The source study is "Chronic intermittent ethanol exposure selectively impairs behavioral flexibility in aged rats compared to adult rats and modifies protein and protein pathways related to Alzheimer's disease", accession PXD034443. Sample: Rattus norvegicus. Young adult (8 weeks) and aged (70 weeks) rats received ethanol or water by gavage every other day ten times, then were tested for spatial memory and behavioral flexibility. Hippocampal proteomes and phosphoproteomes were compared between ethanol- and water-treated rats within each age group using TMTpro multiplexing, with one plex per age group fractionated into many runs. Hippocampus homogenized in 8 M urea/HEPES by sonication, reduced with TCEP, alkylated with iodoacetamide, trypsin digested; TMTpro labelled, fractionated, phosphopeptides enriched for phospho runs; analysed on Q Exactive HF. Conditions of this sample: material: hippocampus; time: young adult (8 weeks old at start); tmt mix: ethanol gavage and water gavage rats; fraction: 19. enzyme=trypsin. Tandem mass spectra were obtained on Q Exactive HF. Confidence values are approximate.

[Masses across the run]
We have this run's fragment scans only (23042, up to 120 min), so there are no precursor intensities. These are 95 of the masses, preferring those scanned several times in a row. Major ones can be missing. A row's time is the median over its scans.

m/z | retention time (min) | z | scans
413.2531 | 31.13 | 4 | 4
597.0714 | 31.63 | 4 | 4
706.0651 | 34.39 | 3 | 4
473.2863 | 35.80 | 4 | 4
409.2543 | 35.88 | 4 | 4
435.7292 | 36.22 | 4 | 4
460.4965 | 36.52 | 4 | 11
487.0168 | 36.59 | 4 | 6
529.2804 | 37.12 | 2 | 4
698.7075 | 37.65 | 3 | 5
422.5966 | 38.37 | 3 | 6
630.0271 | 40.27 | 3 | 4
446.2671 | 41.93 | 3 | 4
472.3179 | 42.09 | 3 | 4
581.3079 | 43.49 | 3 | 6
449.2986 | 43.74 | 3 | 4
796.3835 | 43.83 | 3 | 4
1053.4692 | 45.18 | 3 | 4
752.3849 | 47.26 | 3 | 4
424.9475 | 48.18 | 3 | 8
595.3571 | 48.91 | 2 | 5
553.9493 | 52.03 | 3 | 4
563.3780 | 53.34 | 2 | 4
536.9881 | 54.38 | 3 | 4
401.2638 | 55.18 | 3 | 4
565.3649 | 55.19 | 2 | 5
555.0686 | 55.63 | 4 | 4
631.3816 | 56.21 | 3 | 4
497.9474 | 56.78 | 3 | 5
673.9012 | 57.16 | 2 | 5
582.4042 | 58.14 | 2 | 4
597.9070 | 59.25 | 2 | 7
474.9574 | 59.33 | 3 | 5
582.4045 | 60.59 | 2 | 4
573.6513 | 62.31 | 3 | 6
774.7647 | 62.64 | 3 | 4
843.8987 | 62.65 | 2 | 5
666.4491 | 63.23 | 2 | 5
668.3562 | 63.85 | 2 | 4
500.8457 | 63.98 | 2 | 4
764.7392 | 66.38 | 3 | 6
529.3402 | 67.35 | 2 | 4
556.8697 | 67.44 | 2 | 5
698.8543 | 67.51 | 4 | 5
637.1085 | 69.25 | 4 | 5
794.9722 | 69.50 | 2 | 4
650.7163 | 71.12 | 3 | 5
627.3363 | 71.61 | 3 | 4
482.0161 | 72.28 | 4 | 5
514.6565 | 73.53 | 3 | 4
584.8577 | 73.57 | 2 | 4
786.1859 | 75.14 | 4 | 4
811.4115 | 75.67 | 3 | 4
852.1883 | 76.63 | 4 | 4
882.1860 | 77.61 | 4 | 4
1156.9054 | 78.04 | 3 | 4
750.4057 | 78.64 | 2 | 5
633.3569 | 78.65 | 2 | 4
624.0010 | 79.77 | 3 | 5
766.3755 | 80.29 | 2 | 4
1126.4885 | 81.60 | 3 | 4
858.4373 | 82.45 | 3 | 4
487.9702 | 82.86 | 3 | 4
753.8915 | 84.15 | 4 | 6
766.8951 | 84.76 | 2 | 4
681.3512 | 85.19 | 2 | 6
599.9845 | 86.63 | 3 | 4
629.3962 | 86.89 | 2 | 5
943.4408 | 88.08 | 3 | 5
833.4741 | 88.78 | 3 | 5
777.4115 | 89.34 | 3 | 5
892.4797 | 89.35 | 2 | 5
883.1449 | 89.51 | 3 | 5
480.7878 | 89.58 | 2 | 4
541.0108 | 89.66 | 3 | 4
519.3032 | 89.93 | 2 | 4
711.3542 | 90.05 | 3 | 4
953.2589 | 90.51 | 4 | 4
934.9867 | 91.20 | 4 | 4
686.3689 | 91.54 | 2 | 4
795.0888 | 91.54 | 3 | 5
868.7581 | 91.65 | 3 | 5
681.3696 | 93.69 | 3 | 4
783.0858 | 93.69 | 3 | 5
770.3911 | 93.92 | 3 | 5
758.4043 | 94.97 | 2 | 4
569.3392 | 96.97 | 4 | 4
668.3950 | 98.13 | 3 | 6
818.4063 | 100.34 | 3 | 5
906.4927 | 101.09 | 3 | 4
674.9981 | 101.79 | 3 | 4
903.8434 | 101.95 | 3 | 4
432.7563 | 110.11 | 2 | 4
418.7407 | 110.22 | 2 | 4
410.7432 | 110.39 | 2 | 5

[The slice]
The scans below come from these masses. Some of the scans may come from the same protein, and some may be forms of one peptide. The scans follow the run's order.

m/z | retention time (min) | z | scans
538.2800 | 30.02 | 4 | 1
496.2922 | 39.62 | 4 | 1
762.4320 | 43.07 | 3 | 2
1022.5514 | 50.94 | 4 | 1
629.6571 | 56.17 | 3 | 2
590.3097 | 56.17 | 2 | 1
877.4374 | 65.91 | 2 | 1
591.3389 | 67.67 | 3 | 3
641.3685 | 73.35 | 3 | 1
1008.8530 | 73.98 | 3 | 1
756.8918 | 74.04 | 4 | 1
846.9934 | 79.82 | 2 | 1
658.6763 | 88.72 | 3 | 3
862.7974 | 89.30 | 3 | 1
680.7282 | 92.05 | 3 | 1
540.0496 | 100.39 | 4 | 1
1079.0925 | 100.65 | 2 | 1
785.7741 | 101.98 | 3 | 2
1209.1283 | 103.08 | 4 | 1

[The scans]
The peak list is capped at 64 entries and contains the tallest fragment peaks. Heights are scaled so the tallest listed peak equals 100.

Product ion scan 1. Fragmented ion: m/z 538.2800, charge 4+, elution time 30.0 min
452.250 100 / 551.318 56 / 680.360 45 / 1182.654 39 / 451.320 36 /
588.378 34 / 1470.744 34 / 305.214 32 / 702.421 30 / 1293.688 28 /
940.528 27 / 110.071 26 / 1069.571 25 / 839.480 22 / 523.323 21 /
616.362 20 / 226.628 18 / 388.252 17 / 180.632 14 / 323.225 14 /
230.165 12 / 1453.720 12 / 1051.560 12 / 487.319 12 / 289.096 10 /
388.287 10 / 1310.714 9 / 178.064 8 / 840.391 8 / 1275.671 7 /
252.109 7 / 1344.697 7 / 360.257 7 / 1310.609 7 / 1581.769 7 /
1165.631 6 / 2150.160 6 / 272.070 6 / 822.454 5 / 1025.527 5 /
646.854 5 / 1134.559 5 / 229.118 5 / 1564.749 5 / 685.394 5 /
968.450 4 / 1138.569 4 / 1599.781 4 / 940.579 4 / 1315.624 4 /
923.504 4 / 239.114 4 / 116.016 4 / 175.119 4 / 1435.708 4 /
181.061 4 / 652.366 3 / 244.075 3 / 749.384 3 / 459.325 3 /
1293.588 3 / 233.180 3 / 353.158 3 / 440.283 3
What it could be:
1. (tmtpro)-M(ox)VEC(cam)QLETHNHK(tmtpro) - 99%
Protein: non-specific serine/threonine protein kinase (Wnk2, A0A0G2KAS8)
Peak identities: 451.320 [y1 +K(tmtpro)] | 588.378 [y2 +H] | 702.421 [y3 +N] | 839.480 [y4 +H] | 940.528 [y5 +T] | 1069.571 [y6 +E] | 1182.654 [y7 +L] | 1310.714 [y8 +Q] | 1470.744 [y9 +C(cam)] | 1599.781 [y10 +E] | 452.250 [b1 +(tmtpro)-M(ox)] | 551.318 [b2 +V] | 680.360 [b3 +E] | 840.391 [b4 +C(cam)] | 968.450 [b5 +Q] | 685.394 [y3-NH3] | 822.454 [y4-NH3] | 923.504 [y5-NH3] | 1051.560 [y6-H2O] | 1165.631 [y7-NH3] | 1293.688 [y8-NH3] | 646.854 [y8-H2O 2+] | 1453.720 [y9-NH3] | 1581.769 [y10-H2O] | 487.319 [b2-CH4SO] | 616.362 [b3-CH4SO] | 523.323 [a2] | 652.366 [a3] | 229.118 [int. VE] | 239.114 [int. TH] | 252.109 [int. HN] | 289.096 [int. C(cam)Q] | 353.158 [int. THN] | 110.071 [immonium H] | 305.214 [tag ion]

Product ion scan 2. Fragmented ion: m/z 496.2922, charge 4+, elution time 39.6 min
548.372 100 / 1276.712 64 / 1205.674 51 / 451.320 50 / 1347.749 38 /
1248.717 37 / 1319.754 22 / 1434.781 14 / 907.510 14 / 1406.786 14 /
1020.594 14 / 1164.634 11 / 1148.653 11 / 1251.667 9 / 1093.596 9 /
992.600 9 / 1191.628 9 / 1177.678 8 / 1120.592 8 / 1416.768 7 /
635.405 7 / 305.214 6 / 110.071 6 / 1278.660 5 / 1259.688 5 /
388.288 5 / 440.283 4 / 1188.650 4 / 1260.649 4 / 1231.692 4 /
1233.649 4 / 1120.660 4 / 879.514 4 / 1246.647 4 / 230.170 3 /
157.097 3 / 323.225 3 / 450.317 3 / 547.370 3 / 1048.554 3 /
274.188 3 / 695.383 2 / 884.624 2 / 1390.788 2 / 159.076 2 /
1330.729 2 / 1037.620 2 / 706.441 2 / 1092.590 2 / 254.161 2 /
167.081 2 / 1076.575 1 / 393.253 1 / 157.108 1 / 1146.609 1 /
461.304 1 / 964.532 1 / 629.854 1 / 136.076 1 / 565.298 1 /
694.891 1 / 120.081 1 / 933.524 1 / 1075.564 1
What it could be:
1. (tmtpro)-RPWYIQGAASPK(tmtpro) - 99%
Protein: Voltage-dependent calcium channel subunit alpha-2/delta-1 (Cacna2d1, P54290)
Peak identities: 451.320 [y1 +K(tmtpro)] | 548.372 [y2 +P] | 635.405 [y3 +S] | 706.441 [y4 +A] | 907.510 [b4] | 1020.594 [b5 +I] | 1148.653 [b6 +Q] | 1205.674 [b7 +G] | 1276.712 [b8 +A] | 1347.749 [b9 +A] | 1434.781 [b10 +S] | 1406.786 [y10-H2O] | 1188.650 [b7-NH3] | 1259.688 [b8-NH3] | 629.854 [b8-H2O 2+] | 1330.729 [b9-NH3] | 1416.768 [b10-H2O] | 879.514 [a4] | 992.600 [a5] | 1120.660 [a6] | 1177.678 [a7] | 1248.717 [a8] | 1319.754 [a9] | 159.076 [int. AS] | 136.076 [immonium Y] | 305.214 [tag ion]

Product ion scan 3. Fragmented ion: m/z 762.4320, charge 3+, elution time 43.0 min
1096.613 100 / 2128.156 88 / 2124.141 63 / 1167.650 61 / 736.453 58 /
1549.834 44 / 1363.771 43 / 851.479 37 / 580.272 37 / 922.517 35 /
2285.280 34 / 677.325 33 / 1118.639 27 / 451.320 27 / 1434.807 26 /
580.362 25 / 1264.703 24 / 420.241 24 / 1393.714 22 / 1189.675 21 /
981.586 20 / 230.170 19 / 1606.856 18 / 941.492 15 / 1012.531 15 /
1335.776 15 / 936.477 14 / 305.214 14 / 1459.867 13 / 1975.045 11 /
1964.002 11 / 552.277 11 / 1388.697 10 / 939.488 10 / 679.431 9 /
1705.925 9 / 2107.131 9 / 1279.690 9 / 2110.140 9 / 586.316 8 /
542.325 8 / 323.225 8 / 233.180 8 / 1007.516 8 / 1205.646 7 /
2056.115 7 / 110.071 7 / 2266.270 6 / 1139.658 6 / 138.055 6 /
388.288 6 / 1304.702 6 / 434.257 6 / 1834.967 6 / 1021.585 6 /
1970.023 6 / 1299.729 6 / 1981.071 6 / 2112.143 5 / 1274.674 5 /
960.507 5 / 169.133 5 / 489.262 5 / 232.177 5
What it could be:
1. (tmtpro)-EK(tmtpro)DDAPVADGVEK(tmtpro) - 99%
Protein: Neuromodulin (Gap43, P07936)
Peak identities: 451.320 [y1 +K(tmtpro)] | 580.362 [y2 +E] | 679.431 [y3 +V] | 736.453 [y4 +G] | 851.479 [y5 +D] | 922.517 [y6 +A] | 1021.585 [y7 +V] | 1118.639 [y8 +P] | 1189.675 [y9 +A] | 1304.702 [y10 +D] | 434.257 [b1 +(tmtpro)-E] | 981.586 [b3 +K(tmtpro)D] | 1096.613 [b4 +D] | 1167.650 [b5 +A] | 1264.703 [b6 +P] | 1363.771 [b7 +V] | 1434.807 [b8 +A] | 1549.834 [b9 +D] | 1606.856 [b10 +G] | 1705.925 [b11 +V] | 1834.967 [b12 +E] | 1139.658 [a5] | 1335.776 [a7] | 2285.280 [parent] | 305.214 [tag ion]

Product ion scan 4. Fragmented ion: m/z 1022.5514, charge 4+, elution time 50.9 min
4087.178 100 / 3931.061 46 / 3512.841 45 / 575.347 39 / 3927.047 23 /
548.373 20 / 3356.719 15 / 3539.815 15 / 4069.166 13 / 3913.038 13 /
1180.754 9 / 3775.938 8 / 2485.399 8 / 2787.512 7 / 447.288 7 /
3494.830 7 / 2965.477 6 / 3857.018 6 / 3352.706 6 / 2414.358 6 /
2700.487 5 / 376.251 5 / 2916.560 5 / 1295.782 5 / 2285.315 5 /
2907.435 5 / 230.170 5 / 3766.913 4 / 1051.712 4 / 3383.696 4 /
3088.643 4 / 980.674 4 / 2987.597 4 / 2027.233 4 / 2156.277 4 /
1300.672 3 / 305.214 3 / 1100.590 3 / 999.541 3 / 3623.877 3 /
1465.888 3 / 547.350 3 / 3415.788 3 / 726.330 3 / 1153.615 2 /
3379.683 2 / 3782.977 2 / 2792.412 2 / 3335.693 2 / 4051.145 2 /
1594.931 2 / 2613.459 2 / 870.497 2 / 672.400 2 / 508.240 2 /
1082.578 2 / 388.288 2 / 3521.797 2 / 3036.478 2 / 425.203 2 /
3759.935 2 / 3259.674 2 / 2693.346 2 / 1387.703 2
What it could be:
1. (tmtpro)-AAQPPTETAESSQAEEEK(tmtpro)EAVDEAK(tmtpro)PK(tmtpro) - 99%
Protein: Neuromodulin (Gap43, P07936)
Peak identities: 548.373 [y2 +PK(tmtpro)] | 980.674 [y3 +K(tmtpro)] | 1051.712 [y4 +A] | 1180.754 [y5 +E] | 1295.782 [y6 +D] | 1465.888 [y8 +AV] | 1594.931 [y9 +E] | 2027.233 [y10 +K(tmtpro)] | 2156.277 [y11 +E] | 2285.315 [y12 +E] | 2414.358 [y13 +E] | 2485.399 [y14 +A] | 2613.459 [y15 +Q] | 2700.487 [y16 +S] | 2787.512 [y17 +S] | 2916.560 [y18 +E] | 2987.597 [y19 +A] | 3088.643 [y20 +T] | 3415.788 [y23 +PTE] | 3512.841 [y24 +P] | 376.251 [b1 +(tmtpro)-A] | 447.288 [b2 +A] | 575.347 [b3 +Q] | 672.400 [b4 +P] | 870.497 [b6 +PT] | 999.541 [b7 +E] | 1100.590 [b8 +T] | 1300.672 [b10 +AE] | 1387.703 [b11 +S] | 2693.346 [b20] | 2792.412 [b21 +V] | 2907.435 [b22 +D] | 3036.478 [b23 +E] | 3539.815 [b25 +AK(tmtpro)] | 3494.830 [y24-H2O] | 3623.877 [y25-NH3] | 1082.578 [b8-H2O] | 1153.615 [b9-H2O] | 3521.797 [b25-H2O] | 547.350 [a3] | 4087.178 [parent] | 425.203 [int. PPTE] | 305.214 [tag ion]

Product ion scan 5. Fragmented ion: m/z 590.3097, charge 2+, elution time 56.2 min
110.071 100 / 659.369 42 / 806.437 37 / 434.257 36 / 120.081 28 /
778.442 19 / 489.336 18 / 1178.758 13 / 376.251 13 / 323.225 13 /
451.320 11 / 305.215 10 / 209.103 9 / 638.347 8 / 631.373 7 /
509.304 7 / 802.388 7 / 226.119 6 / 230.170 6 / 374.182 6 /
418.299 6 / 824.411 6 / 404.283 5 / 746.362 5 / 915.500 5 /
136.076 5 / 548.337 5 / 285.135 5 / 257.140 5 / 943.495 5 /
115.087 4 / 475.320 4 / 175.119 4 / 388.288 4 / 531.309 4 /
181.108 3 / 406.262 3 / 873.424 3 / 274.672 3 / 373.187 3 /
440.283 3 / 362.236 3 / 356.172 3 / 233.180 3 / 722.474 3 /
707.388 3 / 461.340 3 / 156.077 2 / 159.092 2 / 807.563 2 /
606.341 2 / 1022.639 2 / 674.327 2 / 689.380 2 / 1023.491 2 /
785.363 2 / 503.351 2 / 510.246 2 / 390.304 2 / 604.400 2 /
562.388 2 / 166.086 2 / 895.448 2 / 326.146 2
What it could be:
1. (tmtpro)-EPQFHAF - 90%
Protein: DENN domain-containing protein 5A (Dennd5a, G3V7Q0)
Peak identities: 166.086 [y1 +F] | 374.182 [y3 +HA] | 746.362 [y6 +PQF] | 434.257 [b1 +(tmtpro)-E] | 531.309 [b2 +P] | 659.369 [b3 +Q] | 806.437 [b4 +F] | 943.495 [b5 +H] | 356.172 [y3-H2O] | 406.262 [a1] | 631.373 [a3] | 778.442 [a4] | 915.500 [a5] | 181.108 [int. HA-CO] | 209.103 [int. HA] | 226.119 [int. PQ] | 257.140 [int. FH-CO] | 285.135 [int. FH] | 373.187 [int. PQF] | 510.246 [int. PQFH] | 110.071 [immonium H] | 120.081 [immonium F] | 305.215 [tag ion]

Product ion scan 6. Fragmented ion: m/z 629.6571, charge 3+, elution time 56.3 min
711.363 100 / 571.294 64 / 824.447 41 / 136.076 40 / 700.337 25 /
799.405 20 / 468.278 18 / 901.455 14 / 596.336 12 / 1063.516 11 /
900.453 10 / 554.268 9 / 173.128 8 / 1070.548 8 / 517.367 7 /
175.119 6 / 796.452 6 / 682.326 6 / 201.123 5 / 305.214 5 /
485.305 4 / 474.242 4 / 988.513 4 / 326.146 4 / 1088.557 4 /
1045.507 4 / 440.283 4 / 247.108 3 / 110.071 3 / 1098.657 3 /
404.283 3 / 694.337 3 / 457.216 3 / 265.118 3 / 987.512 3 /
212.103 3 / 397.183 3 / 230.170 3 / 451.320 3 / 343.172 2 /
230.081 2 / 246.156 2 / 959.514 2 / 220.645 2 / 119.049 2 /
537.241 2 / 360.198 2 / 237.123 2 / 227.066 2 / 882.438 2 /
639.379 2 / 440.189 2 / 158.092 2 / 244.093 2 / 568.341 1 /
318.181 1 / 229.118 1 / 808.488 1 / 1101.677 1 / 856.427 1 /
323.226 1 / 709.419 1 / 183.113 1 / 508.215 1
What it could be:
1. (tmtpro)-YQDLYTVEPNNAR - 99%
Protein: Voltage-dependent calcium channel subunit alpha-2/delta-1 (Cacna2d1, P54290)
Peak identities: 175.119 [y1 +R] | 246.156 [y2 +A] | 360.198 [y3 +N] | 474.242 [y4 +N] | 571.294 [y5 +P] | 700.337 [y6 +E] | 799.405 [y7 +V] | 900.453 [y8 +T] | 1063.516 [y9 +Y] | 468.278 [b1 +(tmtpro)-Y] | 596.336 [b2 +Q] | 711.363 [b3 +D] | 824.447 [b4 +L] | 987.512 [b5 +Y] | 1088.557 [b6 +T] | 158.092 [y1-NH3] | 343.172 [y3-NH3] | 457.216 [y4-NH3] | 554.268 [y5-NH3] | 682.326 [y6-H2O] | 882.438 [y8-H2O] | 1045.507 [y9-H2O] | 694.337 [b3-NH3] | 1070.548 [b6-H2O] | 440.283 [a1] | 568.341 [a2] | 796.452 [a4] | 959.514 [a5] | 173.128 [int. TV-CO] | 183.113 [int. TV-H2O] | 201.123 [int. TV] | 212.103 [int. PN] | 229.118 [int. DL] | 237.123 [int. YT-CO] | 244.093 [int. QD] | 247.108 [int. YT-H2O] | 265.118 [int. YT] | 326.146 [int. PNN] | 397.183 [int. PNNA] | 136.076 [immonium Y] | 305.214 [tag ion]

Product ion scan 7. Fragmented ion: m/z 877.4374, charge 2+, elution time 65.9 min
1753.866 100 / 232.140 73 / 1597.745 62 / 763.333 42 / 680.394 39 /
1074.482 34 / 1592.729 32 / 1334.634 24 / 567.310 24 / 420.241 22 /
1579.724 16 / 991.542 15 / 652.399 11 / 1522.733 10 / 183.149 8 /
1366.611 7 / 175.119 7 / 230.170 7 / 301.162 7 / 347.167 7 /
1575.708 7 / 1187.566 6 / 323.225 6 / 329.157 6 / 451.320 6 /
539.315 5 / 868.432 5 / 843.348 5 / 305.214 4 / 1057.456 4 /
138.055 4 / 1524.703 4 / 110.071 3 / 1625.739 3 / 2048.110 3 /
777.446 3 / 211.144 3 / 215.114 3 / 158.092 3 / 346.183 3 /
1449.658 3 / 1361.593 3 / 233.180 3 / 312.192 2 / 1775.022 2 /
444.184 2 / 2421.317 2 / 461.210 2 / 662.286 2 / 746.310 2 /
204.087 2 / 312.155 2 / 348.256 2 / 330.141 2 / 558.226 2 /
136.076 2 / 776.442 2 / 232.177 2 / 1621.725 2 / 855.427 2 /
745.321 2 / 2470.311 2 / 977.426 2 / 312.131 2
What it could be:
1. (tmtpro)-DFLPVDTSNNN(deam)GR - 99%
Protein: protein-tyrosine-phosphatase (Ptprd, A0ABK0LD14)
Peak identities: 175.119 [y1 +R] | 232.140 [y2 +G] | 347.167 [y3 +N(deam)] | 461.210 [y4 +N] | 662.286 [y6 +SN] | 763.333 [y7 +T] | 977.426 [y9 +VD] | 1074.482 [y10 +P] | 1187.566 [y11 +L] | 1334.634 [y12 +F] | 420.241 [b1 +(tmtpro)-D] | 567.310 [b2 +F] | 680.394 [b3 +L] | 777.446 [b4 +P] | 991.542 [b6 +VD] | 1522.733 [b11] | 158.092 [y1-NH3] | 215.114 [y2-NH3] | 329.157 [y3-H2O] | 330.141 [y3-NH3] | 444.184 [y4-NH3] | 558.226 [y5-NH3] | 745.321 [y7-H2O] | 746.310 [y7-NH3] | 1057.456 [y10-NH3] | 539.315 [a2] | 652.399 [a3] | 868.432 [parent-H2O 2+] | 1753.866 [parent] | 183.149 [int. LP-CO] | 211.144 [int. LP] | 312.155 [int. PVD] | 305.214 [tag ion]

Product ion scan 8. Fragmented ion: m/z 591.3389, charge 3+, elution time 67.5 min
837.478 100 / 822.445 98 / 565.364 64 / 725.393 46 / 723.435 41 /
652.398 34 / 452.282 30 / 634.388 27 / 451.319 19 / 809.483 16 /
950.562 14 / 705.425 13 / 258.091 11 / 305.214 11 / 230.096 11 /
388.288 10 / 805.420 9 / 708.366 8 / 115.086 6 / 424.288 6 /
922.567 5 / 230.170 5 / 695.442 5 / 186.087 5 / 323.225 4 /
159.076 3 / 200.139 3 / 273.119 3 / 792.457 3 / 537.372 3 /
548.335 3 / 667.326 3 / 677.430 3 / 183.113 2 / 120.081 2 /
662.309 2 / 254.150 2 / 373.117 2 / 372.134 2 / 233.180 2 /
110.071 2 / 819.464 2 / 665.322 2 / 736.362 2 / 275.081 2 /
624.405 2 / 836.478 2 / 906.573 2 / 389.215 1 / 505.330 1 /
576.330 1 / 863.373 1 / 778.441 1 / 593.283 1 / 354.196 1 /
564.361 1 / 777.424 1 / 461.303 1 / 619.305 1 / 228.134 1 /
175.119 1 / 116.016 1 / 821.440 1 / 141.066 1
What it could be:
1. (tmtpro)-FISANLPC(cam)NK(tmtpro) - 99%
Protein: protein-tyrosine-phosphatase (Ptprd, A0ABK0LD14)
Peak identities: 451.319 [y1 +K(tmtpro)] | 725.393 [y3 +C(cam)N] | 822.445 [y4 +P] | 452.282 [b1 +(tmtpro)-F] | 565.364 [b2 +I] | 652.398 [b3 +S] | 723.435 [b4 +A] | 837.478 [b5 +N] | 950.562 [b6 +L] | 548.335 [y2-NH3] | 708.366 [y3-NH3] | 805.420 [y4-NH3] | 634.388 [b3-H2O] | 705.425 [b4-H2O] | 819.464 [b5-H2O] | 424.288 [a1] | 537.372 [a2] | 624.405 [a3] | 695.442 [a4] | 809.483 [a5] | 922.567 [a6] | 141.066 [int. SA-H2O] | 159.076 [int. SA] | 186.087 [int. AN] | 200.139 [int. NL-CO] | 228.134 [int. NL] | 230.096 [int. PC(cam)-CO] | 258.091 [int. PC(cam)] | 273.119 [int. SAN] | 275.081 [int. C(cam)N] | 372.134 [int. PC(cam)N] | 120.081 [immonium F] | 305.214 [tag ion]

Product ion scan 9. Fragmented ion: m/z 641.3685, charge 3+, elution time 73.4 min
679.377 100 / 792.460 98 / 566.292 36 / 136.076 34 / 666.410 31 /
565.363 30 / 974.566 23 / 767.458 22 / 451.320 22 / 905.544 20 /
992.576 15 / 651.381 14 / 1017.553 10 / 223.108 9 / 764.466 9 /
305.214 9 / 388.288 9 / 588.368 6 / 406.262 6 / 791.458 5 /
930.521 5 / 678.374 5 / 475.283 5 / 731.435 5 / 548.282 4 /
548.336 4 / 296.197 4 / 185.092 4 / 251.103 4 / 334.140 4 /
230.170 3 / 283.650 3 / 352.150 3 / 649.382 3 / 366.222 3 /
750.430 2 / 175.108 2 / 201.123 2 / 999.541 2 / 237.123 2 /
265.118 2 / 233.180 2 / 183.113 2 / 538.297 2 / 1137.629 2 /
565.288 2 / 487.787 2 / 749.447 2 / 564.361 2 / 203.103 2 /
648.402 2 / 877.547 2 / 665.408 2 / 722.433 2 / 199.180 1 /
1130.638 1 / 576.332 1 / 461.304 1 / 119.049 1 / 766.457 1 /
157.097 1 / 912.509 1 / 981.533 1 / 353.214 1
What it could be:
1. (tmtpro)-TC(cam)LLISYTTNK(tmtpro) - 99%
Protein: Cell division control protein 42 homolog (Cdc42, Q8CFN2)
Peak identities: 451.320 [y1 +K(tmtpro)] | 565.363 [y2 +N] | 666.410 [y3 +T] | 767.458 [y4 +T] | 930.521 [y5 +Y] | 1017.553 [y6 +S] | 1130.638 [y7 +I] | 406.262 [b1 +(tmtpro)-T] | 566.292 [b2 +C(cam)] | 679.377 [b3 +L] | 792.460 [b4 +L] | 905.544 [b5 +I] | 992.576 [b6 +S] | 548.336 [y2-NH3] | 648.402 [y3-H2O] | 649.382 [y3-NH3] | 749.447 [y4-H2O] | 750.430 [y4-NH3] | 912.509 [y5-H2O] | 999.541 [y6-H2O] | 548.282 [b2-H2O] | 974.566 [b6-H2O] | 1137.629 [b7-H2O] | 538.297 [a2] | 651.381 [a3] | 764.466 [a4] | 877.547 [a5] | 175.108 [int. TT-CO] | 183.113 [int. IS-H2O] | 185.092 [int. TT-H2O] | 201.123 [int. IS] | 203.103 [int. TT] | 223.108 [int. SY-CO] | 237.123 [int. YT-CO] | 251.103 [int. SY] | 265.118 [int. YT] | 334.140 [int. SYT-H2O] | 352.150 [int. SYT] | 136.076 [immonium Y] | 305.214 [tag ion]

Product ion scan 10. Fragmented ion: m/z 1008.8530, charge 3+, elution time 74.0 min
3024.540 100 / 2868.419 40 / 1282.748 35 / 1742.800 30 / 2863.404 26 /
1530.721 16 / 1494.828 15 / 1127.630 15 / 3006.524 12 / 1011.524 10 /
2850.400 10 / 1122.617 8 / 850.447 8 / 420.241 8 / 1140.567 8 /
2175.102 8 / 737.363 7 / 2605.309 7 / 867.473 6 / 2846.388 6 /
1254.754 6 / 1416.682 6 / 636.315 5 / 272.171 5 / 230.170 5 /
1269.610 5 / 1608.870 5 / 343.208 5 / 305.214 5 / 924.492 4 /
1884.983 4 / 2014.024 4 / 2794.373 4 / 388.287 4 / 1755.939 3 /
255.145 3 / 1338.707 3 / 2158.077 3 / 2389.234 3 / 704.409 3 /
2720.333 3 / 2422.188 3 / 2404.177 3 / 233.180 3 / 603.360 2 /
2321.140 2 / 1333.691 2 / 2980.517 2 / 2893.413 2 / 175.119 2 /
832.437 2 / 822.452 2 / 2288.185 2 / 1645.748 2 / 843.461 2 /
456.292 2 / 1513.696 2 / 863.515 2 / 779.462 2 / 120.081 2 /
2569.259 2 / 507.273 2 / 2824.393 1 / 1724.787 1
What it could be:
1. (tmtpro)-DSETLK(tmtpro)PDNFEESGYTFIAPR - 99%
Protein: Voltage-dependent calcium channel subunit alpha-2/delta-1 (Cacna2d1, P54290)
Peak identities: 175.119 [y1 +R] | 272.171 [y2 +P] | 343.208 [y3 +A] | 456.292 [y4 +I] | 603.360 [y5 +F] | 704.409 [y6 +T] | 867.473 [y7 +Y] | 924.492 [y8 +G] | 1011.524 [y9 +S] | 1140.567 [y10 +E] | 1269.610 [y11 +E] | 1416.682 [y12 +F] | 1530.721 [y13 +N] | 1645.748 [y14 +D] | 1742.800 [y15 +P] | 2175.102 [y16 +K(tmtpro)] | 2288.185 [y17 +L] | 2389.234 [y18 +T] | 2605.309 [y20 +SE] | 420.241 [b1 +(tmtpro)-D] | 507.273 [b2 +S] | 636.315 [b3 +E] | 737.363 [b4 +T] | 850.447 [b5 +L] | 1282.748 [b6 +K(tmtpro)] | 1494.828 [b8 +PD] | 1608.870 [b9 +N] | 1755.939 [b10 +F] | 1884.983 [b11 +E] | 2014.024 [b12 +E] | 2158.077 [b14 +SG] | 2321.140 [b15 +Y] | 2422.188 [b16 +T] | 2569.259 [b17 +F] | 255.145 [y2-NH3] | 1513.696 [y13-NH3] | 1724.787 [y15-H2O] | 832.437 [b5-H2O] | 2404.177 [b16-H2O] | 822.452 [a5] | 1254.754 [a6] | 3024.540 [parent] | 120.081 [immonium F] | 305.214 [tag ion]

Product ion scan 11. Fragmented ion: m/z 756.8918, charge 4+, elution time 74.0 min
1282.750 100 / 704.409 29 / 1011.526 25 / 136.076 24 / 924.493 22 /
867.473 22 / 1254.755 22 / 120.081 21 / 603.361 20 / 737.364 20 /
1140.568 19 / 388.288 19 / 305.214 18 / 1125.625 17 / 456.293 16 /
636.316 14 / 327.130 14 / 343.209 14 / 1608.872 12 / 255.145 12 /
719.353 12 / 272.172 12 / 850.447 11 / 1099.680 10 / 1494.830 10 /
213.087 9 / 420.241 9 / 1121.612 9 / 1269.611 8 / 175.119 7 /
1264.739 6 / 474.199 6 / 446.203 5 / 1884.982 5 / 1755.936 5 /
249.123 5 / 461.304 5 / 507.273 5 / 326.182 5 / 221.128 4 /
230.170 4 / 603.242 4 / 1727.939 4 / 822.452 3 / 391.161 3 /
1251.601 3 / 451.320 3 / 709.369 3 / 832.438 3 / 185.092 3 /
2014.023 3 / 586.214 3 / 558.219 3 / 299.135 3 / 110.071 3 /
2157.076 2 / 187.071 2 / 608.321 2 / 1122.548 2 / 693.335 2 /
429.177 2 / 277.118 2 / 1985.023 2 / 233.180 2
The same neutral mass as scan 10, in a different charge state and at about the same time. Shared peaks include that scan's y4, y5, y6, y7, y8, y9, y10 and y11.
What it could be:
1. (tmtpro)-DSETLK(tmtpro)PDNFEESGYTFIAPR - 99%
Protein: Voltage-dependent calcium channel subunit alpha-2/delta-1 (Cacna2d1, P54290)
Peak identities: 175.119 [y1 +R] | 272.172 [y2 +P] | 343.209 [y3 +A] | 456.293 [y4 +I] | 603.361 [y5 +F] | 704.409 [y6 +T] | 867.473 [y7 +Y] | 924.493 [y8 +G] | 1011.526 [y9 +S] | 1140.568 [y10 +E] | 1269.611 [y11 +E] | 420.241 [b1 +(tmtpro)-D] | 507.273 [b2 +S] | 636.316 [b3 +E] | 737.364 [b4 +T] | 850.447 [b5 +L] | 1282.750 [b6 +K(tmtpro)] | 1494.830 [b8 +PD] | 1608.872 [b9 +N] | 1755.936 [b10 +F] | 1884.982 [b11 +E] | 2014.023 [b12 +E] | 255.145 [y2-NH3] | 326.182 [y3-NH3] | 1122.548 [y10-H2O] | 1251.601 [y11-H2O] | 2157.076 [y16-H2O] | 719.353 [b4-H2O] | 832.438 [b5-H2O] | 1264.739 [b6-H2O] | 608.321 [a3] | 709.369 [a4] | 822.452 [a5] | 1254.755 [a6] | 1727.939 [a10] | 185.092 [int. PD-CO] | 213.087 [int. PD] | 221.128 [int. TF-CO] | 249.123 [int. TF] | 277.118 [int. FE] | 327.130 [int. PDN] | 391.161 [int. NFE] | 474.199 [int. PDNF] | 603.242 [int. PDNFE] | 120.081 [immonium F] | 136.076 [immonium Y] | 305.214 [tag ion]

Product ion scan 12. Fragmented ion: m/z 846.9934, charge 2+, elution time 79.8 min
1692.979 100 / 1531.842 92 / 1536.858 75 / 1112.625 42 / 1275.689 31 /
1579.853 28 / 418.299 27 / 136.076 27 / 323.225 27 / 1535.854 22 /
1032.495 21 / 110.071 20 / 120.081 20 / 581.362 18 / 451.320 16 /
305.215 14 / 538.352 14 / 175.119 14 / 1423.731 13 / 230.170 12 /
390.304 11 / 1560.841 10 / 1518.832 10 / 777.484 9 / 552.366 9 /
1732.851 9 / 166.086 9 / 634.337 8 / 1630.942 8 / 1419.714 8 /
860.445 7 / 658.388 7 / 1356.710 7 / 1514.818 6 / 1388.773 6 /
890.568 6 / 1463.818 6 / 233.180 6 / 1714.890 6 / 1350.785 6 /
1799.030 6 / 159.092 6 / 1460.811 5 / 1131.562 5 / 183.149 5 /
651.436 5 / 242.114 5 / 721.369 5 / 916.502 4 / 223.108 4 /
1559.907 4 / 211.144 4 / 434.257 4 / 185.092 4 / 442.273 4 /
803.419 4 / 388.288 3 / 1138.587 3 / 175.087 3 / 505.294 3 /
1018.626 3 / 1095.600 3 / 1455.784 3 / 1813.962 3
What it could be:
1. (tmtpro)-LYPVLQQC(cam)LVR - 99%
Protein: Exosome complex component MTR3 (Exosc6, D3ZW38)
Peak identities: 175.119 [y1 +R] | 803.419 [y6] | 916.502 [y7 +L] | 1112.625 [y9 +PV] | 1275.689 [y10 +Y] | 418.299 [b1 +(tmtpro)-L] | 581.362 [b2 +Y] | 777.484 [b4 +PV] | 890.568 [b5 +L] | 1018.626 [b6 +Q] | 1095.600 [y9-NH3] | 390.304 [a1] | 1692.979 [parent] | 136.076 [immonium Y] | 305.215 [tag ion]

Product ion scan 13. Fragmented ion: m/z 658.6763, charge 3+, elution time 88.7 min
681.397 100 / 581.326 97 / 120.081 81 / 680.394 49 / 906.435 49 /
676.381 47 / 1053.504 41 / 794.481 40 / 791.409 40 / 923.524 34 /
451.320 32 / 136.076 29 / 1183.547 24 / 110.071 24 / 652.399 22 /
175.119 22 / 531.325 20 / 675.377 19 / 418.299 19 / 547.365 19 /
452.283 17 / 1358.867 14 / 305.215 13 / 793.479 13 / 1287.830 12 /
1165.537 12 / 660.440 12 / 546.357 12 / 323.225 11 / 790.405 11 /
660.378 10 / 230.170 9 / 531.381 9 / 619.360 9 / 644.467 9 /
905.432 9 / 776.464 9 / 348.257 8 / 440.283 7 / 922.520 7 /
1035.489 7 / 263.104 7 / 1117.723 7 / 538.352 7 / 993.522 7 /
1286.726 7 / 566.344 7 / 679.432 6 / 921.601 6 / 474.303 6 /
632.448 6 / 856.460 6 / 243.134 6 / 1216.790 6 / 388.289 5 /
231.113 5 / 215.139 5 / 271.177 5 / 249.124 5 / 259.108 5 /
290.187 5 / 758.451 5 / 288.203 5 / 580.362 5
What it could be:
1. (tmtpro)-FEVIEFDDGSGSVLR - 99%
Protein: protein-tyrosine-phosphatase (Ptprd, A0ABK0LD14)
Peak identities: 175.119 [y1 +R] | 288.203 [y2 +L] | 474.303 [y4 +SV] | 531.325 [y5 +G] | 675.377 [y7 +GS] | 790.405 [y8 +D] | 905.432 [y9 +D] | 452.283 [b1 +(tmtpro)-F] | 581.326 [b2 +E] | 680.394 [b3 +V] | 793.479 [b4 +I] | 922.520 [b5 +E] | 271.177 [y2-NH3] | 652.399 [a3] | 120.081 [immonium F] | 305.215 [tag ion]

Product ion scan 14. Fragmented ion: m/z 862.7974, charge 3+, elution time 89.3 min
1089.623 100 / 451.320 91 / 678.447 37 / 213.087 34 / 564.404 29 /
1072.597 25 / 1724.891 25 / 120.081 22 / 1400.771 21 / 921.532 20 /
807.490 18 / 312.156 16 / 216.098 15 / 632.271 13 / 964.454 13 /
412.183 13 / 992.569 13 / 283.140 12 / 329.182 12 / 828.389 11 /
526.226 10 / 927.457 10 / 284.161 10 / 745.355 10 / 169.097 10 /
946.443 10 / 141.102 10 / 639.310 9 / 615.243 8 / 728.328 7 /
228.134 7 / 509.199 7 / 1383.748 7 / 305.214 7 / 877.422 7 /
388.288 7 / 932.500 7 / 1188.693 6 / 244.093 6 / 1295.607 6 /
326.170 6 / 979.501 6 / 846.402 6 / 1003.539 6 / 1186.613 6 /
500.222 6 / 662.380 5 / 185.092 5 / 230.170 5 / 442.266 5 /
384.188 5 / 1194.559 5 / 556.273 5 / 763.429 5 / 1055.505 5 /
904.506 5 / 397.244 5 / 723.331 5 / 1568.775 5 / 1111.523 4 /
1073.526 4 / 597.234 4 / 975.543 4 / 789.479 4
What it could be:
1. TNLDGMITVQLPDVPANENIK(tmtpro) - 99%
Protein: protein-tyrosine-phosphatase (Ptprd, A0ABK0LD14)
Peak identities: 451.320 [y1 +K(tmtpro)] | 564.404 [y2 +I] | 678.447 [y3 +N] | 807.490 [y4 +E] | 921.532 [y5 +N] | 992.569 [y6 +A] | 1089.623 [y7 +P] | 1188.693 [y8 +V] | 1400.771 [y10 +PD] | 216.098 [b2 +TN] | 329.182 [b3 +L] | 632.271 [b6 +DGM] | 745.355 [b7 +I] | 846.402 [b8 +T] | 1073.526 [b10 +VQ] | 1186.613 [b11 +L] | 789.479 [y4-H2O] | 904.506 [y5-NH3] | 975.543 [y6-NH3] | 1072.597 [y7-NH3] | 1383.748 [y10-NH3] | 312.156 [b3-NH3] | 615.243 [b6-NH3] | 728.328 [b7-NH3] | 828.389 [b8-H2O] | 927.457 [b9-H2O] | 141.102 [int. PA-CO] | 169.097 [int. PA] | 185.092 [int. PD-CO] | 213.087 [int. PD] | 228.134 [int. NL] | 244.093 [int. NE] | 283.140 [int. PAN] | 326.170 [int. LPD] | 412.183 [int. PANE] | 442.266 [int. ITVQ] | 526.226 [int. PANEN] | 639.310 [int. PANENI] | 305.214 [tag ion]

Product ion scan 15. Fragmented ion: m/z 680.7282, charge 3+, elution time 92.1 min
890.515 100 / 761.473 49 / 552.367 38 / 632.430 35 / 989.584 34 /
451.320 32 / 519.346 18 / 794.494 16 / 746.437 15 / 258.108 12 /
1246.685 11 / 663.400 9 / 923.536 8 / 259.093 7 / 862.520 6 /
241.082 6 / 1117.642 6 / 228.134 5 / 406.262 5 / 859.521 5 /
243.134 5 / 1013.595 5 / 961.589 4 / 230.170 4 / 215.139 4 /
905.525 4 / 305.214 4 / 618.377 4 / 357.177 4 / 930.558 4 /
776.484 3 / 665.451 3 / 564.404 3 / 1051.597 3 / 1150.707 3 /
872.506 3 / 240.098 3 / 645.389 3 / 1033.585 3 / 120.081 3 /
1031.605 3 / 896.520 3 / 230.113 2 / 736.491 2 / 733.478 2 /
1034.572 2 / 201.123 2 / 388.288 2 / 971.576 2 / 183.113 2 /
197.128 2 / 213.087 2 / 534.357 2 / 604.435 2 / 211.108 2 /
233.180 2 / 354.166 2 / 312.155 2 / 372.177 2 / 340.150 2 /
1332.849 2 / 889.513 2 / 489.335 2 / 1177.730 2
What it could be:
1. (tmtpro)-TLLEEVQELETK(tmtpro) - 99%
Protein: Phospholipid-transporting ATPase (Atp8a2, A0A8I5ZQP3)
Peak identities: 451.320 [y1 +K(tmtpro)] | 552.367 [y2 +T] | 794.494 [y4 +LE] | 923.536 [y5 +E] | 1051.597 [y6 +Q] | 406.262 [b1 +(tmtpro)-T] | 519.346 [b2 +L] | 632.430 [b3 +L] | 761.473 [b4 +E] | 890.515 [b5 +E] | 989.584 [b6 +V] | 1117.642 [b7 +Q] | 1246.685 [b8 +E] | 534.357 [y2-H2O] | 663.400 [y3-H2O] | 776.484 [y4-H2O] | 905.525 [y5-H2O] | 1033.585 [y6-H2O] | 1034.572 [y6-NH3] | 872.506 [b5-H2O] | 971.576 [b6-H2O] | 604.435 [a3] | 733.478 [a4] | 862.520 [a5] | 961.589 [a6] | 215.139 [int. LE-CO] | 228.134 [int. VQ] | 230.113 [int. QE-CO] | 240.098 [int. QE-H2O] | 241.082 [int. EE-H2O] | 243.134 [int. LE] | 258.108 [int. QE] | 259.093 [int. EE] | 354.166 [int. LEE-H2O] | 357.177 [int. EVQ] | 372.177 [int. LEE] | 305.214 [tag ion]

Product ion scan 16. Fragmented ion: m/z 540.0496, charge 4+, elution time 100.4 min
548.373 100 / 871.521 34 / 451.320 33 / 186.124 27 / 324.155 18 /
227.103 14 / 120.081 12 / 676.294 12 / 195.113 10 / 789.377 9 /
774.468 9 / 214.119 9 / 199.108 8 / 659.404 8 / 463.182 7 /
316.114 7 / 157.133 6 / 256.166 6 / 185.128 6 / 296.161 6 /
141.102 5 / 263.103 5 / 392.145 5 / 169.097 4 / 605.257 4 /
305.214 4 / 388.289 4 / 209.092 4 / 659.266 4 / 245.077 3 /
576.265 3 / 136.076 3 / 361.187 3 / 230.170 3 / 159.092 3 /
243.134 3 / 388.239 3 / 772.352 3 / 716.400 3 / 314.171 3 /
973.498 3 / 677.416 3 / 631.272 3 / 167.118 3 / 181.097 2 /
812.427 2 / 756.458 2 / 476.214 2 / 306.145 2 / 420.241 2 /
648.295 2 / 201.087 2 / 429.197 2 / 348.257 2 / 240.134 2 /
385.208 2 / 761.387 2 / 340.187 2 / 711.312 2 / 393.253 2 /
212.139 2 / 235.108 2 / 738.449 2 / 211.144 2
What it could be:
1. NVFDEAILAALEPPEPK(tmtpro) - 99%
Protein: Cell division control protein 42 homolog (Cdc42, Q8CFN2)
Peak identities: 451.320 [y1 +K(tmtpro)] | 548.373 [y2 +P] | 677.416 [y3 +E] | 774.468 [y4 +P] | 871.521 [y5 +P] | 214.119 [b2 +NV] | 361.187 [b3 +F] | 476.214 [b4 +D] | 605.257 [b5 +E] | 676.294 [b6 +A] | 789.377 [b7 +I] | 973.498 [b9 +LA] | 659.404 [y3-H2O] | 756.458 [y4-H2O] | 659.266 [b6-NH3] | 772.352 [b7-NH3] | 186.124 [a2] | 648.295 [a6] | 761.387 [a7] | 157.133 [int. AI-CO] | 167.118 [int. PP-CO] | 185.128 [int. AI] | 195.113 [int. PP] | 199.108 [int. EP-CO] | 201.087 [int. EA] | 209.092 [int. EP-H2O] | 227.103 [int. EP] | 235.108 [int. FD-CO] | 243.134 [int. LE] | 245.077 [int. DE] | 256.166 [int. LAA] | 263.103 [int. FD] | 296.161 [int. EAI-H2O] | 306.145 [int. EPP-H2O] | 314.171 [int. EAI] | 316.114 [int. DEA] | 324.155 [int. EPP] | 340.187 [int. LEP] | 385.208 [int. AALE] | 392.145 [int. FDE] | 429.197 [int. DEAI] | 463.182 [int. FDEA] | 120.081 [immonium F] | 305.214 [tag ion]

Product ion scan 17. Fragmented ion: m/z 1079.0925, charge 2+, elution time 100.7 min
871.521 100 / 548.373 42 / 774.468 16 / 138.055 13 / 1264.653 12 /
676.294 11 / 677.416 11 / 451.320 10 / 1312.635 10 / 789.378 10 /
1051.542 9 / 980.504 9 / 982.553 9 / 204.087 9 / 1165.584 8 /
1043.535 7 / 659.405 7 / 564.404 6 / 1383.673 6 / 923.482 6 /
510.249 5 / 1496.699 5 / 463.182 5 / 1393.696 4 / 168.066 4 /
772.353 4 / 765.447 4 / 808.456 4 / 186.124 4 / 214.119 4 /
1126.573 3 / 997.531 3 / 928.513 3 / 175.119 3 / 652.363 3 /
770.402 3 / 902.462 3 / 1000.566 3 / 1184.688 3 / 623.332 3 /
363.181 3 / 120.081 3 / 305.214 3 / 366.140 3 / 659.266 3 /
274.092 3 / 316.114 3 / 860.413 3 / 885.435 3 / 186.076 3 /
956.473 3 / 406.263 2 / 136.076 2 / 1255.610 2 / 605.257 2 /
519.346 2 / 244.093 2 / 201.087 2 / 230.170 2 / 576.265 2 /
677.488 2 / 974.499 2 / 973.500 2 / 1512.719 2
Same neutral mass as scan 16, at another charge and at about the same time. Recurring here: that scan's b6, b7, b9, y1, y2, y3, y4 and y5.
What it could be:
1. NVFDEAILAALEPPEPK(tmtpro) - 99%
Protein: Cell division control protein 42 homolog (Cdc42, Q8CFN2)
Peak identities: 451.320 [y1 +K(tmtpro)] | 548.373 [y2 +P] | 677.416 [y3 +E] | 774.468 [y4 +P] | 871.521 [y5 +P] | 1000.566 [y6 +E] | 1184.688 [y8 +AL] | 214.119 [b2 +NV] | 605.257 [b5 +FDE] | 676.294 [b6 +A] | 789.378 [b7 +I] | 902.462 [b8 +L] | 973.500 [b9 +A] | 659.405 [y3-H2O] | 982.553 [y6-H2O] | 659.266 [b6-NH3] | 772.353 [b7-NH3] | 885.435 [b8-NH3] | 956.473 [b9-NH3] | 186.124 [a2] | 201.087 [int. EA] | 316.114 [int. DEA] | 463.182 [int. FDEA] | 120.081 [immonium F] | 305.214 [tag ion] | 974.499 [b9 13C]

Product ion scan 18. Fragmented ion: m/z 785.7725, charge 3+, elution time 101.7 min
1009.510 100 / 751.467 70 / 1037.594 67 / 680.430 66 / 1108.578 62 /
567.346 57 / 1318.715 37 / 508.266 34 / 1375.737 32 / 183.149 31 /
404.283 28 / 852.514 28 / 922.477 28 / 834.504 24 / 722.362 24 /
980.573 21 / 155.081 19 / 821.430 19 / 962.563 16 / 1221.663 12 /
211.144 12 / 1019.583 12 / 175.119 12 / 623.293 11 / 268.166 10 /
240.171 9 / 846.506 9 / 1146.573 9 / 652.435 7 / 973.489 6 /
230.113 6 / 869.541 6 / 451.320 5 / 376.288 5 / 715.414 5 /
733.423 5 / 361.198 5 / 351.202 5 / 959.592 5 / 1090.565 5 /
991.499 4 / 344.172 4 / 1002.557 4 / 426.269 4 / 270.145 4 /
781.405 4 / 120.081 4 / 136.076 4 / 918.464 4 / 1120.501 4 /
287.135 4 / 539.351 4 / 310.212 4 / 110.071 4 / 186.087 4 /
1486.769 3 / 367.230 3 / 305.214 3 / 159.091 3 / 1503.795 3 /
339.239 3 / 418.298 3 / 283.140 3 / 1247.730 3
What it could be:
1. (tmtpro)-VYIATQGPIVSTVVDFWR - 99%
Protein: Tyrosine-protein phosphatase non-receptor type 5 (Ptpn5, P35234)
Peak identities: 175.119 [y1 +R] | 361.198 [y2 +W] | 508.266 [y3 +F] | 623.293 [y4 +D] | 722.362 [y5 +V] | 821.430 [y6 +V] | 922.477 [y7 +T] | 1009.510 [y8 +S] | 1108.578 [y9 +V] | 1221.663 [y10 +I] | 1318.715 [y11 +P] | 1375.737 [y12 +G] | 1503.795 [y13 +Q] | 404.283 [b1 +(tmtpro)-V] | 567.346 [b2 +Y] | 680.430 [b3 +I] | 751.467 [b4 +A] | 852.514 [b5 +T] | 980.573 [b6 +Q] | 1037.594 [b7 +G] | 1247.730 [b9 +PI] | 344.172 [y2-NH3] | 991.499 [y8-H2O] | 1090.565 [y9-H2O] | 1486.769 [y13-NH3] | 834.504 [b5-H2O] | 962.563 [b6-H2O] | 1019.583 [b7-H2O] | 376.288 [a1] | 539.351 [a2] | 652.435 [a3] | 155.081 [int. GP] | 183.149 [int. PI-CO] | 186.087 [int. QG] | 211.144 [int. PI] | 230.113 [int. TQ] | 268.166 [int. GPI] | 283.140 [int. QGP] | 287.135 [int. TQG] | 310.212 [int. PIV] | 120.081 [immonium F] | 136.076 [immonium Y] | 159.091 [immonium W] | 305.214 [tag ion]

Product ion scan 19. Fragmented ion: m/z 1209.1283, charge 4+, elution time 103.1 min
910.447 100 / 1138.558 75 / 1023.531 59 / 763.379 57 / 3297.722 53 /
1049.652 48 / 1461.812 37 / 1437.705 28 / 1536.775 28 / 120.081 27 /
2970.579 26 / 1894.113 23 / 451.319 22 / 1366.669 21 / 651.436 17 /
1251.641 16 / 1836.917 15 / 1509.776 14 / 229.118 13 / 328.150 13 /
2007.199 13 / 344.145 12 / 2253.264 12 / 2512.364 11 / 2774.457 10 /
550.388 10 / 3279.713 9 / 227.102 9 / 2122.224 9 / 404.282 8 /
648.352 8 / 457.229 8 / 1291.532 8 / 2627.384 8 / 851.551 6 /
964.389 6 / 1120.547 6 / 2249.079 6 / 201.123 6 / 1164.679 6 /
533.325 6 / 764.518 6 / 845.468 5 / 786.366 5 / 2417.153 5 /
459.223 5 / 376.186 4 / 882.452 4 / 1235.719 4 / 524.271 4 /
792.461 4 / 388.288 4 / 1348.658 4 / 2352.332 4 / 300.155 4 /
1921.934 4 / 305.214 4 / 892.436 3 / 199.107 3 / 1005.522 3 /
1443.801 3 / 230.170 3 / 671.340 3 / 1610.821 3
What it could be:
1. (tmtpro)-VEDDFLDLDAVPETPVFDC(cam)VMDIK(tmtpro)PEADPTSLTVK(tmtpro) - 99%
Protein: Tyrosine-protein phosphatase non-receptor type 5 (Ptpn5, P35234)
Peak identities: 451.319 [y1 +K(tmtpro)] | 550.388 [y2 +V] | 651.436 [y3 +T] | 764.518 [y4 +L] | 851.551 [y5 +S] | 1049.652 [y7 +PT] | 1164.679 [y8 +D] | 1235.719 [y9 +A] | 1461.812 [y11 +PE] | 1894.113 [y12 +K(tmtpro)] | 2007.199 [y13 +I] | 2122.224 [y14 +D] | 2253.264 [y15 +M] | 2352.332 [y16 +V] | 2512.364 [y17 +C(cam)] | 2627.384 [y18 +D] | 2774.457 [y19 +F] | 2970.579 [y21 +PV] | 3297.722 [y24 +PET] | 404.282 [b1 +(tmtpro)-V] | 533.325 [b2 +E] | 648.352 [b3 +D] | 763.379 [b4 +D] | 910.447 [b5 +F] | 1023.531 [b6 +L] | 1138.558 [b7 +D] | 1251.641 [b8 +L] | 1366.669 [b9 +D] | 1437.705 [b10 +A] | 1536.775 [b11 +V] | 1443.801 [y11-H2O] | 3279.713 [y24-H2O] | 892.436 [b5-H2O] | 1005.522 [b6-H2O] | 1120.547 [b7-H2O] | 1348.658 [b9-H2O] | 882.452 [a5] | 199.107 [int. TP] | 201.123 [int. SL] | 227.102 [int. PE] | 229.118 [int. LD] | 300.155 [int. LDA] | 328.150 [int. PET] | 344.145 [int. DLD] | 376.186 [int. DFL] | 457.229 [int. LDLD] | 459.223 [int. PVFD] | 524.271 [int. PETPV] | 671.340 [int. PETPVF] | 792.461 [int. MDIK(tmtpro)] | 120.081 [immonium F] | 305.214 [tag ion]

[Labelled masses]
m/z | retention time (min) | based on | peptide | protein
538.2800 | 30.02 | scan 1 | (tmtpro)-M(ox)VEC(cam)QLETHNHK(tmtpro) | Wnk2
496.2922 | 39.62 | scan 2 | (tmtpro)-RPWYIQGAASPK(tmtpro) | Cacna2d1
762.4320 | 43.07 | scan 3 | (tmtpro)-EK(tmtpro)DDAPVADGVEK(tmtpro) | Gap43
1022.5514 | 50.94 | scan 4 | (tmtpro)-AAQPPTETAESSQAEEEK(tmtpro)EAVDEAK(tmtpro)PK(tmtpro) | Gap43
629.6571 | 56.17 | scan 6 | (tmtpro)-YQDLYTVEPNNAR | Cacna2d1
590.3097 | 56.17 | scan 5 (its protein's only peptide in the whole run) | (tmtpro)-EPQFHAF | Dennd5a (rests on one peptide)
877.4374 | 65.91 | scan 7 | (tmtpro)-DFLPVDTSNNN(deam)GR | Ptprd
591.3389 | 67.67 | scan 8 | (tmtpro)-FISANLPC(cam)NK(tmtpro) | Ptprd
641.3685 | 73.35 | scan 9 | (tmtpro)-TC(cam)LLISYTTNK(tmtpro) | Cdc42
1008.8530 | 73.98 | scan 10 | (tmtpro)-DSETLK(tmtpro)PDNFEESGYTFIAPR | Cacna2d1
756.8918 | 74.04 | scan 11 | (tmtpro)-DSETLK(tmtpro)PDNFEESGYTFIAPR | Cacna2d1
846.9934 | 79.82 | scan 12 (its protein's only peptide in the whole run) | (tmtpro)-LYPVLQQC(cam)LVR | Exosc6 (rests on one peptide)
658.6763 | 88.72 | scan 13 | (tmtpro)-FEVIEFDDGSGSVLR | Ptprd
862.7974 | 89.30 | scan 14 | TNLDGMITVQLPDVPANENIK(tmtpro) | Ptprd
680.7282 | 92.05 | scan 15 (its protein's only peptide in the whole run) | (tmtpro)-TLLEEVQELETK(tmtpro) | Atp8a2 (rests on one peptide)
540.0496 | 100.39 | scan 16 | NVFDEAILAALEPPEPK(tmtpro) | Cdc42
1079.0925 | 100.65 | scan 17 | NVFDEAILAALEPPEPK(tmtpro) | Cdc42
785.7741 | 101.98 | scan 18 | (tmtpro)-VYIATQGPIVSTVVDFWR | Ptpn5
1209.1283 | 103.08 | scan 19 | (tmtpro)-VEDDFLDLDAVPETPVFDC(cam)VMDIK(tmtpro)PEADPTSLTVK(tmtpro) | Ptpn5

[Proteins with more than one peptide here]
- Scans 2, 6, 10 and 11: 3 peptides of Voltage-dependent calcium channel subunit alpha-2/delta-1 (Cacna2d1, P54290). These scans cover residues 64-76, 240-251 and 632-652 of its 1091 residues.
- Scans 3 and 4: 2 peptides of Neuromodulin (Gap43, P07936). These scans cover residues 68-80 and 181-207 of its 226 residues.
- Scans 7, 8, 13 and 14: 4 peptides of protein-tyrosine-phosphatase (Ptprd, A0ABK0LD14). These scans cover residues 76-90, 169-181, 1121-1141 and 1678-1687 of its 1929 residues.
- Scans 9, 16 and 17: 2 peptides of Cell division control protein 42 homolog (Cdc42, Q8CFN2). These scans cover residues 17-27 and 167-183 of its 191 residues.
- Scans 18 and 19: 2 peptides of Tyrosine-protein phosphatase non-receptor type 5 (Ptpn5, P35234). These scans cover residues 5-39 and 172-189 of its 369 residues.